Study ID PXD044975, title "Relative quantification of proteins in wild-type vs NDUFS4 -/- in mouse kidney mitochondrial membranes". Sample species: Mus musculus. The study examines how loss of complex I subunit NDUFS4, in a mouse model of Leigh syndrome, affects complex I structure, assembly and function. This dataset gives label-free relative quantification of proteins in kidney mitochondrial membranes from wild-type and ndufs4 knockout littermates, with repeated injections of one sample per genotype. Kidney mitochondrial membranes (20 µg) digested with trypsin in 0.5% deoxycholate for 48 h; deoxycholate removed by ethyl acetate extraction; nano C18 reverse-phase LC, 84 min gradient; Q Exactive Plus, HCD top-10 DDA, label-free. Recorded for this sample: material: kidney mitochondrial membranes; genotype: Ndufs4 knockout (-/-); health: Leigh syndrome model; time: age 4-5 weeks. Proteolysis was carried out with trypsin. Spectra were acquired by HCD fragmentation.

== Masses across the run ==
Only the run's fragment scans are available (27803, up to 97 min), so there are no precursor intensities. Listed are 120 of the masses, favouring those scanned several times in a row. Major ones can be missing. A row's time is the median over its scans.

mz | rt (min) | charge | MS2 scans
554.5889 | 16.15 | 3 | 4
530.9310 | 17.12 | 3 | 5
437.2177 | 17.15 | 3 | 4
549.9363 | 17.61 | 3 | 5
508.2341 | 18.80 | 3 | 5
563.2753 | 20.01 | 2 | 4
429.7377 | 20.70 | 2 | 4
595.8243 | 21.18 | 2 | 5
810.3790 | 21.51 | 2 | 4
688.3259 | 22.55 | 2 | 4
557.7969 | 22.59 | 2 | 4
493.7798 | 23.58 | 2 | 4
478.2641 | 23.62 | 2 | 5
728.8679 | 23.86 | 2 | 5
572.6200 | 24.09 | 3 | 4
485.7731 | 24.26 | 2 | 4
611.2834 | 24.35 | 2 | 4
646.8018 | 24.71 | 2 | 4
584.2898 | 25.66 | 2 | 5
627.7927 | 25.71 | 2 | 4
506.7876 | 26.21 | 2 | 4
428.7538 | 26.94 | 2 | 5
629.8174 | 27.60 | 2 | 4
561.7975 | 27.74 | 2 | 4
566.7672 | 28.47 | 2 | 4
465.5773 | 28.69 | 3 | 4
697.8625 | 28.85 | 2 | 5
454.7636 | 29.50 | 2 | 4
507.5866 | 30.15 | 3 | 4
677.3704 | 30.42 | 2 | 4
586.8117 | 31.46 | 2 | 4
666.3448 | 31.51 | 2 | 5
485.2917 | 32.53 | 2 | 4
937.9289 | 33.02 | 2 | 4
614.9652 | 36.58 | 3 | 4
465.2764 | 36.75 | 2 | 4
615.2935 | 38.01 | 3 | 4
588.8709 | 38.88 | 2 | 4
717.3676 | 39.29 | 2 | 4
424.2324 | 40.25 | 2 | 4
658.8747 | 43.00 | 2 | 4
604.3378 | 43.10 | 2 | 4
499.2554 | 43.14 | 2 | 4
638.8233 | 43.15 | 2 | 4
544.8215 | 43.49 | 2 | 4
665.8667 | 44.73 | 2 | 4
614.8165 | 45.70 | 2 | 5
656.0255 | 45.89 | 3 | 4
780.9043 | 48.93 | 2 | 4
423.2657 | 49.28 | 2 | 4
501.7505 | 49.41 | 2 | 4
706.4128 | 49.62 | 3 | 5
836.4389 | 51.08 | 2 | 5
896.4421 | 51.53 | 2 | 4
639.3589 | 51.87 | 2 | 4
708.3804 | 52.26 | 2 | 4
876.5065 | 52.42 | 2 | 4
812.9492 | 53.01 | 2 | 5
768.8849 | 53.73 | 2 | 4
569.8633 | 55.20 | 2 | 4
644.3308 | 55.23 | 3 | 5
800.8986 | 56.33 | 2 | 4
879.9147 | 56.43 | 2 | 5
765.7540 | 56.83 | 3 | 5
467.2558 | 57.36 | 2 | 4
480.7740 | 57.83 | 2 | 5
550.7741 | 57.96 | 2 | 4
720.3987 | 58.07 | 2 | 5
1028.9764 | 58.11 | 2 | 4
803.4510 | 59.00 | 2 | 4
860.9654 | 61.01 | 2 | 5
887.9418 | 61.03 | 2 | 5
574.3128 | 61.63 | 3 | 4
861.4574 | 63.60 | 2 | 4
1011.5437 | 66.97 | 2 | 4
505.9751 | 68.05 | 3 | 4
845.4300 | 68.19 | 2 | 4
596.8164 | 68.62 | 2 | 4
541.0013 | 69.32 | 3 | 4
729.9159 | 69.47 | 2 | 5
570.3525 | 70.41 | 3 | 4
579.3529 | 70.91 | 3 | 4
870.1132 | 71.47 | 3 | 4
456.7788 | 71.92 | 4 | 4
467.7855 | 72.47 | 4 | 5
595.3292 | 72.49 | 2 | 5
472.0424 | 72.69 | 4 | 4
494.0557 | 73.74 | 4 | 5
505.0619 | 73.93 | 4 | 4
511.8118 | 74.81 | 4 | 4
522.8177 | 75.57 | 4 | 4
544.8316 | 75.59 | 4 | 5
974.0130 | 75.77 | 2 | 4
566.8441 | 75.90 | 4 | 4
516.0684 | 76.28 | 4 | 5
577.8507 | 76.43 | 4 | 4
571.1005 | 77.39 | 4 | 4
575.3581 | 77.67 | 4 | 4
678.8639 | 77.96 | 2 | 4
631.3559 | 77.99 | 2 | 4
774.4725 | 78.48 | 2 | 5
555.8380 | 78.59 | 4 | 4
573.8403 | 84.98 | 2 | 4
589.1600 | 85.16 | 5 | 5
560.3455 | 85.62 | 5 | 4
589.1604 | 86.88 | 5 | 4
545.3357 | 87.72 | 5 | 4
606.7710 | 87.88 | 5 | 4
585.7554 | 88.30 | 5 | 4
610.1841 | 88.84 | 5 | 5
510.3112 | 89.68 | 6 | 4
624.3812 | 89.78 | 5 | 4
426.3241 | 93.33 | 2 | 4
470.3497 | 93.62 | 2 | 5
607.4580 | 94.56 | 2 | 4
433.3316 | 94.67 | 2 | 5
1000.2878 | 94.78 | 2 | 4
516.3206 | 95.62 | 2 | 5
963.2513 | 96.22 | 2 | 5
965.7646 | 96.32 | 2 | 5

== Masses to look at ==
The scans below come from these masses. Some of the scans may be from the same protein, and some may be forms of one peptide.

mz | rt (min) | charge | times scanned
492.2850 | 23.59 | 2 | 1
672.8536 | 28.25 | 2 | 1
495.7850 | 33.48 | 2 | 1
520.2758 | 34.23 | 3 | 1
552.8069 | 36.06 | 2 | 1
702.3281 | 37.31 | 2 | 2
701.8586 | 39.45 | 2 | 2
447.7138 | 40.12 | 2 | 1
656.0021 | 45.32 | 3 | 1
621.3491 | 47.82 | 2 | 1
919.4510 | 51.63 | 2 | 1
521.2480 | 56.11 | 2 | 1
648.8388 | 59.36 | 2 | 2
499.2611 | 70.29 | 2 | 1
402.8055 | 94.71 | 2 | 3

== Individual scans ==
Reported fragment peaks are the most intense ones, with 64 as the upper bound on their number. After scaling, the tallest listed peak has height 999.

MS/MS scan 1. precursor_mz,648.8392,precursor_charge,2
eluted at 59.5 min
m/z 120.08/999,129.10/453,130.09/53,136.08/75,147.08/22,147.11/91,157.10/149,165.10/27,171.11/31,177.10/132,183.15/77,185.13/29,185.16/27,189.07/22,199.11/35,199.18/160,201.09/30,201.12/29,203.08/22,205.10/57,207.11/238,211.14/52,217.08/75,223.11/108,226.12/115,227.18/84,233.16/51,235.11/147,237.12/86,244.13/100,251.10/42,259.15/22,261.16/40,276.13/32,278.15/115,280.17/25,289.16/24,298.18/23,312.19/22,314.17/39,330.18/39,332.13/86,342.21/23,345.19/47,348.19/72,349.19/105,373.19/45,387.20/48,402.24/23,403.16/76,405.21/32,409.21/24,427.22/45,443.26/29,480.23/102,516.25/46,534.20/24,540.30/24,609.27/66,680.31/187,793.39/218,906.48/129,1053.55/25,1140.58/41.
Putative peptide: GVSFLLAEMAMK
Confidence in the match: near certain
Not ruled out: none found
From: Medium-chain specific acyl-CoA dehydrogenase, mitochondrial (Acadm, P45952)
Assignments: 120.08 imm F; 129.10 a2+; 130.09 y1-NH3+; 147.11 y1+; 157.10 b2+; 185.13 int LA; 199.18 int LL-CO; 201.09 int AE; 203.08 int MA; 207.11 int SF-CO; 226.12 b3-H2O+; 227.18 int LL; 233.16 int FL-CO; 235.11 int SF; 244.13 b3+; 261.16 int FL; 278.15 y2+; 314.17 int LAE; 330.18 int SFL-H2O; 332.13 int AEM; 348.19 int SFL; 349.19 y3+; 373.19 b4-H2O+; 403.16 int AEMA; 480.23 y4+; 609.27 y5+; 680.31 y6+; 793.39 y7+; 906.48 y8+; 1053.55 y9+; 1140.58 y10+

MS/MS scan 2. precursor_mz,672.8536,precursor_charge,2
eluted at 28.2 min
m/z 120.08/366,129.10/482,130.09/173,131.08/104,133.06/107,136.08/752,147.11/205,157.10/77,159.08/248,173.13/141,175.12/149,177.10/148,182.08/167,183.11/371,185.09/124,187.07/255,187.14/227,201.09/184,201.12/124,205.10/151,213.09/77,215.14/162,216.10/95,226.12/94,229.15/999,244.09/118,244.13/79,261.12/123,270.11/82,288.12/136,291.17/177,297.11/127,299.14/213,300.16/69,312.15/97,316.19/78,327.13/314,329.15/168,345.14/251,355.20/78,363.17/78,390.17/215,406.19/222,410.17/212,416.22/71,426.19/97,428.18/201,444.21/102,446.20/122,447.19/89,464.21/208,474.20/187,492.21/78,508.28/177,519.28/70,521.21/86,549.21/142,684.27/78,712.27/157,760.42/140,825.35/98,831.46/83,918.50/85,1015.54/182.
Putative peptide: VTEPSAGSDVAAIK
Confidence in the match: very likely
Not ruled out: none found
From: Medium-chain specific acyl-CoA dehydrogenase, mitochondrial (Acadm, P45952)
Assignments: 129.10 y1-H2O+; 130.09 y1-NH3+; 147.11 y1+; 173.13 a2+; 183.11 b2-H2O+; 201.12 b2+; 312.15 b3-H2O+; 508.28 y11++; 760.42 y8+; 831.46 y9+; 918.50 y10+; 1015.54 y11+

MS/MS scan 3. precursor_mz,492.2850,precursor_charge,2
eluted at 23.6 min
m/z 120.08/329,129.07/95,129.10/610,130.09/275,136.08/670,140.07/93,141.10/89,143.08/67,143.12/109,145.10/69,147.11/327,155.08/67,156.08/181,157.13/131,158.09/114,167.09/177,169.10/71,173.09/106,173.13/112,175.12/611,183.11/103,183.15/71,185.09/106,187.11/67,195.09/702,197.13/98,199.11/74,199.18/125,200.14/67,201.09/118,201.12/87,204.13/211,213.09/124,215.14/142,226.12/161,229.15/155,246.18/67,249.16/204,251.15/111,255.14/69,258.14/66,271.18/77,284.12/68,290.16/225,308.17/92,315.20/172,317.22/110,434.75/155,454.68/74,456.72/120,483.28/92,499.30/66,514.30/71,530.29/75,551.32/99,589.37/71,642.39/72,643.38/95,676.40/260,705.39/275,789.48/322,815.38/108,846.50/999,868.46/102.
Putative peptide: HGLSSTLLR
Confidence in the match: near certain
Not ruled out: none found
From: Mitochondrial ornithine transporter 1 (Slc25a15, Q9WVD5)
Assignments: 158.09 y1-NH3+; 167.09 a2+; 175.12 y1+; 195.09 b2+; 258.14 int GLS; 271.18 y2-NH3+; 290.16 b3-H2O+; 308.17 b3+; 483.28 precursor-H2O++; 589.37 y5+; 676.40 y6+; 789.48 y7+; 846.50 y8+

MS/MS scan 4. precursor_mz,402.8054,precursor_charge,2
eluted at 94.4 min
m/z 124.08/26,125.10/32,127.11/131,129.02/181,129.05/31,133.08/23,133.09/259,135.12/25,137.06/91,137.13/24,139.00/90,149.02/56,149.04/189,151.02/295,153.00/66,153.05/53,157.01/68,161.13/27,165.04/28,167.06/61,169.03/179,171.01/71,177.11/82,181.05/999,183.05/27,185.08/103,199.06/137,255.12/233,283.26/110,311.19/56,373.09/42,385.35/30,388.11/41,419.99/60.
Putative peptide: unidentified

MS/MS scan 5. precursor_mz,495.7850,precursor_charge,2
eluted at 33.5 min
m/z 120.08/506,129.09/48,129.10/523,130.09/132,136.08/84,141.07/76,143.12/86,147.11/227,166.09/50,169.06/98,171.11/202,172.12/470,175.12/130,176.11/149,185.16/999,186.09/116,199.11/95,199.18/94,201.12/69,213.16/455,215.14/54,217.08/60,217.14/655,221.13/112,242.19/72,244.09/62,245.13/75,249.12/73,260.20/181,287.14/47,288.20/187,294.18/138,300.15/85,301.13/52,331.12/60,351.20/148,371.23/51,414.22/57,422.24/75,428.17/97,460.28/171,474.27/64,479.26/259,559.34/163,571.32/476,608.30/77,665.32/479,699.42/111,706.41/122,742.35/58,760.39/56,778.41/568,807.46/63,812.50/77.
Putative peptide: VLIGEGAGFK
Confidence in the match: near certain
Not ruled out: none found
From: Medium-chain specific acyl-CoA dehydrogenase, mitochondrial (Acadm, P45952)
Assignments: 120.08 imm F; 129.10 y1-H2O+; 130.09 y1-NH3+; 143.12 int IG-CO; 147.11 y1+; 171.11 int IG; 185.16 a2+; 186.09 int GAG; 213.16 b2+; 244.09 int GEG; 294.18 y2+; 300.15 int IGE; 351.20 y3+; 422.24 y4+; 479.26 y5+; 608.30 y6+; 665.32 y7+; 760.39 y8-H2O+; 778.41 y8+

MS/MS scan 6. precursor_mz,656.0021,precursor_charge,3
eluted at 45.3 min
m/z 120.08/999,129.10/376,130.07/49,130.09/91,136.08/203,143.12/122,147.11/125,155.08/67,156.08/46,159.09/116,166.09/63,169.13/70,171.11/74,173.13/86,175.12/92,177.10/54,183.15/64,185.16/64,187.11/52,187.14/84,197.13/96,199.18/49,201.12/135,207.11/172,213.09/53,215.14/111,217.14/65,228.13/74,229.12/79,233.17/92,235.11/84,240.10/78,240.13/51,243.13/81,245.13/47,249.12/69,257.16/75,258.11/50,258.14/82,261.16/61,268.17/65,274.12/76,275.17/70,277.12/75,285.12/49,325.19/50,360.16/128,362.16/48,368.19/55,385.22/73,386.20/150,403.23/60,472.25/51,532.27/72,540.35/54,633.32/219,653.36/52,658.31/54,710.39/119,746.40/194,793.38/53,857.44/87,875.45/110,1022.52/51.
Putative peptide: KQEPGLGFSFELTEQQK
Confidence in the match: near certain
Not ruled out: none found
From: Medium-chain specific acyl-CoA dehydrogenase, mitochondrial (Acadm, P45952)
Assignments: 120.08 b2-H2O++; 129.10 y1-H2O+; 130.09 y1-NH3+; 143.12 int GL-CO; 147.11 y1+; 155.08 int PG; 171.11 int GL; 187.14 int LT-CO; 197.13 int LT-H2O; 207.11 int FS-CO; 215.14 int LT; 228.13 int GLG; 235.11 int FS; 240.10 int QE-H2O; 240.13 b2-NH3+; 243.13 int EL; 249.12 int FE-CO; 257.16 b2+; 258.11 int QE; 258.14 y2-NH3+; 268.17 int PGL; 275.17 y2+; 277.12 int FE; 325.19 int PGLG; 368.19 b3-H2O+; 385.22 y3-H2O+; 386.20 b3+; 403.23 y3+; 472.25 int PGLGF; 532.27 y4+; 633.32 y5+; 653.36 b6+; 710.39 b7+; 746.40 y6+; 857.44 b8+; 875.45 y7+; 1022.52 y8+

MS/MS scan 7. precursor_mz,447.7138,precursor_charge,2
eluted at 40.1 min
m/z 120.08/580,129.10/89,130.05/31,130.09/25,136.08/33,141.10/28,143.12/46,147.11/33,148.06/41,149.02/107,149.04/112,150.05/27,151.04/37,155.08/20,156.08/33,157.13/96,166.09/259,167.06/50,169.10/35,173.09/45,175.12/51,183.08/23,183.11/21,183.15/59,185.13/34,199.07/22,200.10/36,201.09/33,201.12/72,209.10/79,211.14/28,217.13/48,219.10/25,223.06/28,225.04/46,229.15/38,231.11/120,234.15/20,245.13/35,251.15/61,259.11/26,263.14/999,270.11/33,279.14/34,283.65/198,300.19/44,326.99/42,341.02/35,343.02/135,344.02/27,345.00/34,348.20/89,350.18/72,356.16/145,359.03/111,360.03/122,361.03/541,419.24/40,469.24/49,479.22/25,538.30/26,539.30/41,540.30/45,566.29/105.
Putative peptide: unassigned

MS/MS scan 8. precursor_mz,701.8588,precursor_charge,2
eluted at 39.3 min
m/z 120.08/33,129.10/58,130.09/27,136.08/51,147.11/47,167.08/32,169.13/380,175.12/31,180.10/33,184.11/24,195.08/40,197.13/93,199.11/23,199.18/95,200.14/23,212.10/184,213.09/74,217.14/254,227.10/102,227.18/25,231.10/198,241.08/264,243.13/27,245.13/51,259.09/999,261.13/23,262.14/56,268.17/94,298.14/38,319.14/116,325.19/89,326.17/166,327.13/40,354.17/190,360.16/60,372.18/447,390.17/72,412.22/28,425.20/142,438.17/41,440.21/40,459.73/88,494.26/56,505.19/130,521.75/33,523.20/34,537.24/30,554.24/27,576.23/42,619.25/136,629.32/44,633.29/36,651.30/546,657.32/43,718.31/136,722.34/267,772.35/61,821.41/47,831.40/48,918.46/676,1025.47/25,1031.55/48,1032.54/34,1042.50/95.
Putative peptide: EEIIPVAPEYDK
Confidence in the match: near certain
Not ruled out: none found
From: Medium-chain specific acyl-CoA dehydrogenase, mitochondrial (Acadm, P45952)
Assignments: 129.10 y1-H2O+; 130.09 y1-NH3+; 136.08 imm Y; 147.11 y1+; 169.13 int PV-CO; 197.13 int PV; 199.11 int PE-CO; 199.18 int II-CO; 227.10 int PE; 227.18 int II; 231.10 a2+; 241.08 b2-H2O+; 243.13 int EI; 259.09 b2+; 262.14 y2+; 268.17 int PVA; 298.14 int APE; 354.17 b3-H2O+; 372.18 b3+; 390.17 int PEY; 425.20 y3+; 459.73 y8++; 494.26 int PVAPE; 505.19 int PEYD; 554.24 y4+; 633.29 y5-H2O+; 651.30 y5+; 657.32 int PVAPEY; 722.34 y6+; 821.41 y7+; 918.46 y8+

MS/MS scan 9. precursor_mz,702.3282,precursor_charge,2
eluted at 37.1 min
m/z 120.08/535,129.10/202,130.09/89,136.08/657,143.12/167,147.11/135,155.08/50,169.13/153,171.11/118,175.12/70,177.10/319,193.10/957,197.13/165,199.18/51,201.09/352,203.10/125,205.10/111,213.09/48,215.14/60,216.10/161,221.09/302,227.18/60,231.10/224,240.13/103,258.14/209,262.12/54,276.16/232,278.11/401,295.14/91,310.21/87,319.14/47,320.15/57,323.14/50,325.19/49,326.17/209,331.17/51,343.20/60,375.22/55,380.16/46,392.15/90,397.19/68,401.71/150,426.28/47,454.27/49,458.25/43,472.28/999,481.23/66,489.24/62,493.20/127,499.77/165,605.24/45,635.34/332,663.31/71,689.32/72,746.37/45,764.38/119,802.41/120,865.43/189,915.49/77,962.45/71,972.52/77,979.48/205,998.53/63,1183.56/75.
Putative peptide: GYGFNTEYPVEK
Confidence in the match: near certain
Not ruled out: none found
From: Medium-chain specific acyl-CoA dehydrogenase, mitochondrial (Acadm, P45952)
Assignments: 120.08 imm F; 129.10 y1-H2O+; 130.09 y1-NH3+; 136.08 imm Y; 147.11 y1+; 169.13 int PV-CO; 177.10 int GF-CO; 193.10 a2+; 197.13 int PV; 203.10 int TE-CO; 205.10 int GF; 213.09 int TE-H2O; 216.10 int NT; 221.09 b2+; 231.10 int TE; 258.14 y2-H2O+; 262.12 int FN; 276.16 y2+; 278.11 b3+; 319.14 int GFN; 326.17 int PVE; 375.22 y3+; 454.27 y4-H2O+; 472.28 y4+; 481.23 y8-H2O++; 489.24 int EYPV; 635.34 y5+; 746.37 y6-H2O+; 764.38 y6+; 865.43 y7+; 962.45 y8-NH3+; 979.48 y8+; 1183.56 y10+

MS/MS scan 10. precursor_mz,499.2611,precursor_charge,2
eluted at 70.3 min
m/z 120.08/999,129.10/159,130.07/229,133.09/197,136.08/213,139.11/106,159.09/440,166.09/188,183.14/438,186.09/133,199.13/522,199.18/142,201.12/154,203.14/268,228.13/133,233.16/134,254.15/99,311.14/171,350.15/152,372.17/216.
Putative peptide: unidentified

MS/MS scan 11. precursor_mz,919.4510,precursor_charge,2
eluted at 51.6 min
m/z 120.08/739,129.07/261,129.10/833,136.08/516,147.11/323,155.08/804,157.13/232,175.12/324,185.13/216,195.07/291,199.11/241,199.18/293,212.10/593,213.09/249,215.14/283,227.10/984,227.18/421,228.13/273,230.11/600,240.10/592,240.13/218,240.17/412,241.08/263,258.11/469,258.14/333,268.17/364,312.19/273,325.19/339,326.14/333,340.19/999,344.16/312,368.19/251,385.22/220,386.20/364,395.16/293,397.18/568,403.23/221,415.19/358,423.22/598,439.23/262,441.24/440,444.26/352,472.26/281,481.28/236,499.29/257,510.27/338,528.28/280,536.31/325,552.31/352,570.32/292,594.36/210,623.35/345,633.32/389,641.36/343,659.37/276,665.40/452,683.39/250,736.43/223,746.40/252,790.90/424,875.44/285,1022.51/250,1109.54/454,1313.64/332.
Relative to scan 6, the neutral mass is about 128.10 Da lighter. Shared peaks include scan 6's y1+, y3+, y5+, y6+, y7+ and y8+. Shifted by that mass: that scan's b3+ to 258.11 (b2+ here).
Putative peptide: QEPGLGFSFELTEQQK
Confidence in the match: near certain
Not ruled out: none found
From: Medium-chain specific acyl-CoA dehydrogenase, mitochondrial (Acadm, P45952)
Assignments: 120.08 imm F; 129.10 y1-H2O+; 147.11 y1+; 228.13 int GLG; 230.11 a2+; 240.10 b2-H2O+; 241.08 b2-NH3+; 258.11 b2+; 258.14 y2-NH3+; 268.17 int PGL; 325.19 int PGLG; 385.22 y3-H2O+; 386.20 y3-NH3+; 395.16 b4-NH3+; 403.23 y3+; 472.26 int PGLGF; 633.32 y5+; 746.40 y6+; 790.90 y14++; 875.44 y7+; 1022.51 y8+; 1109.54 y9+; 1313.64 y11+

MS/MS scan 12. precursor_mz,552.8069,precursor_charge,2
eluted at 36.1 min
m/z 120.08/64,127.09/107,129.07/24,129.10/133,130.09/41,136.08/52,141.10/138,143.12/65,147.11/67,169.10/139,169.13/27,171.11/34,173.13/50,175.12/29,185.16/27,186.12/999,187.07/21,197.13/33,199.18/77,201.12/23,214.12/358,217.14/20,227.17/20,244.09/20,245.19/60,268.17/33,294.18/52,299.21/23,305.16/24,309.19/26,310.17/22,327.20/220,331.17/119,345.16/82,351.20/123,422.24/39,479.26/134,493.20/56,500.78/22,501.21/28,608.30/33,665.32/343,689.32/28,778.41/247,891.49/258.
Relative to scan 5, the neutral mass is about 114.04 Da heavier. Shared peaks include that scan's y1+, y2+, y3+, y4+, y5+, y6+, y7+ and y8+. Moved by the same mass: that scan's b2+ to 327.20 (b3+ here).
Putative peptide: NVLIGEGAGFK
Confidence in the match: near certain
Not ruled out: none found
From: Medium-chain specific acyl-CoA dehydrogenase, mitochondrial (Acadm, P45952)
Assignments: 120.08 imm F; 129.07 int GA; 129.10 y1-H2O+; 130.09 y1-NH3+; 143.12 int IG-CO; 147.11 y1+; 171.11 int IG; 186.12 a2+; 187.07 int GE; 199.18 int LI-CO; 214.12 b2+; 227.17 int LI; 244.09 int GEG; 294.18 y2+; 299.21 a3+; 309.19 b3-H2O+; 310.17 b3-NH3+; 327.20 b3+; 351.20 y3+; 422.24 y4+; 479.26 y5+; 608.30 y6+; 665.32 y7+; 778.41 y8+; 891.49 y9+

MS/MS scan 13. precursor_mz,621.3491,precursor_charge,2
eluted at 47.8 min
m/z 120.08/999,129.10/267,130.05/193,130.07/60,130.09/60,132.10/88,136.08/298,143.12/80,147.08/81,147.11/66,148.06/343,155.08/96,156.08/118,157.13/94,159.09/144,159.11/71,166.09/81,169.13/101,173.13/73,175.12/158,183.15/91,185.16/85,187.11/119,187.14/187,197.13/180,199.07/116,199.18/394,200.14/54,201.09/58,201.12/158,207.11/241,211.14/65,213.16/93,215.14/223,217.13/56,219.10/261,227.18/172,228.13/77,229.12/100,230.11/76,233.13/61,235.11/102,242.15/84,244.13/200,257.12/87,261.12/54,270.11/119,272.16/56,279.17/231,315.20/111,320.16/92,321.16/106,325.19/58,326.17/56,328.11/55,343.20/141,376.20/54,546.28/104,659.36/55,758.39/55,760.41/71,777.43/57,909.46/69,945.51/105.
Putative peptide: LLVEHQGVSFL
Confidence in the match: likely
Not ruled out: none found
From: Medium-chain specific acyl-CoA dehydrogenase, mitochondrial (Acadm, P45952), if the peptide is right
Assignments: 120.08 imm F; 132.10 y1+; 199.18 a2+; 227.18 b2+; 244.13 int GVS; 279.17 y2+; 760.41 b7-NH3+; 777.43 b7+; 945.51 b9-H2O+

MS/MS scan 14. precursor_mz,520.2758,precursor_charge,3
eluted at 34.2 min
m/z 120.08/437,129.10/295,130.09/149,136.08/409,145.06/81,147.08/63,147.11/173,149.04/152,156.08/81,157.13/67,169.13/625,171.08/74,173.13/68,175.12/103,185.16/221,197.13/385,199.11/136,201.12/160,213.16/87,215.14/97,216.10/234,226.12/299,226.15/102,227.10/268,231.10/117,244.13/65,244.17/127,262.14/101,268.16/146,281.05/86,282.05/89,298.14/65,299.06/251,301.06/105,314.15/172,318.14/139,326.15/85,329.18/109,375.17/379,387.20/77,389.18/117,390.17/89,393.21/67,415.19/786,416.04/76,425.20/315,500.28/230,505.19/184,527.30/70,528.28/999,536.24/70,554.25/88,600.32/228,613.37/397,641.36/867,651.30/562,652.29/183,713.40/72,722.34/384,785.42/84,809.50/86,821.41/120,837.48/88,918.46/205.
Relative to scan 8, the neutral mass is about 156.10 Da heavier. Shared peaks include that scan's y1+, y2+, y3+, y4+, y5+, y6+, y7+ and y8+. Moved by the same mass: that scan's b2+ to 415.19 (b3+ here), b3+ to 528.28 (b4+ here).
Putative peptide: REEIIPVAPEYDK
Confidence in the match: near certain
Not ruled out: none found
From: Medium-chain specific acyl-CoA dehydrogenase, mitochondrial (Acadm, P45952)
Assignments: 129.10 y1-H2O+; 130.09 y1-NH3+; 136.08 imm Y; 147.11 y1+; 169.13 int PV-CO; 197.13 int PV; 199.11 int PE-CO; 227.10 int PE; 244.13 y2-H2O+; 262.14 y2+; 268.16 int PVA; 298.14 int APE; 326.15 y5++; 387.20 a3+; 390.17 int PEY; 415.19 b3+; 425.20 y3+; 500.28 a4+; 505.19 int PEYD; 528.28 b4+; 536.24 y4-H2O+; 554.25 y4+; 613.37 a5+; 641.36 b5+; 651.30 y5+; 722.34 y6+; 821.41 y7+; 837.48 b7+; 918.46 y8+

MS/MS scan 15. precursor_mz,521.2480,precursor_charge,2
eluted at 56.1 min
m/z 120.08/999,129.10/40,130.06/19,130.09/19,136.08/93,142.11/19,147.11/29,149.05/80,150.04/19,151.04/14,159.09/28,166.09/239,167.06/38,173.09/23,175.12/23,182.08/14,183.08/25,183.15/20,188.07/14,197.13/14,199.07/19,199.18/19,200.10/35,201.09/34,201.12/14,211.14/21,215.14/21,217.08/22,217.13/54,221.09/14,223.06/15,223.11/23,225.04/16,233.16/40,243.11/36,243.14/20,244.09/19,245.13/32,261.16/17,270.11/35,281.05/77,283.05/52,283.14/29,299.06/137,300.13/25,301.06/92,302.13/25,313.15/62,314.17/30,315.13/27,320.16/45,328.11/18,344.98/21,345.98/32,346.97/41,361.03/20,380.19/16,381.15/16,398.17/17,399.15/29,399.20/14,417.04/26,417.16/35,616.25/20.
Putative peptide: AQDTAELFF
Confidence in the match: very likely
Not ruled out: none found
From: Long-chain specific acyl-CoA dehydrogenase, mitochondrial (Acadl, P51174)
Assignments: 120.08 imm F; 166.09 y1+; 173.09 int TA; 183.08 b2-NH3+; 199.07 int DT-H2O; 200.10 b2+; 201.09 int AE; 215.14 int EL-CO; 217.08 int DT; 233.16 int LF-CO; 243.14 int EL; 244.09 int QD; 261.16 int LF; 302.13 int TAE; 313.15 y2+; 314.17 int AEL; 315.13 b3+; 398.17 b4-H2O+; 399.15 b4-NH3+; 417.16 int DTAE; 616.25 b6+

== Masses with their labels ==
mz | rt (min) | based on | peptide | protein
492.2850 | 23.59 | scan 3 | HGLSSTLLR | Slc25a15
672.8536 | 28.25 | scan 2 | VTEPSAGSDVAAIK | Acadm
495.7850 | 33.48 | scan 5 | VLIGEGAGFK | Acadm
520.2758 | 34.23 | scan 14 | REEIIPVAPEYDK | Acadm
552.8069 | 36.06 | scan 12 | NVLIGEGAGFK | Acadm
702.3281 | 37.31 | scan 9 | GYGFNTEYPVEK | Acadm
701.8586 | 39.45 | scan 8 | EEIIPVAPEYDK | Acadm
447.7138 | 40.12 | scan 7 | not assigned | -
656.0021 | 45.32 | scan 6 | KQEPGLGFSFELTEQQK | Acadm
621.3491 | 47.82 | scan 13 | LLVEHQGVSFL (uncertain) | Acadm, if the peptide is right
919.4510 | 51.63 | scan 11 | QEPGLGFSFELTEQQK | Acadm
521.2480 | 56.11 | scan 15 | AQDTAELFF | Acadl
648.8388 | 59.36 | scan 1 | GVSFLLAEMAMK | Acadm
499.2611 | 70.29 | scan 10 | not assigned | -
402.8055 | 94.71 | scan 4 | not assigned | -

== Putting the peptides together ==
- Scans 1, 2, 5, 6, 8, 9, 11, 12 and 14: 9 peptides of Medium-chain specific acyl-CoA dehydrogenase, mitochondrial (Acadm, P45952). These scans cover residues 30-46, 57-69, 160-173, 261-271, 318-329 and 378-389 of its 421 residues. Scan 13 may belong here too.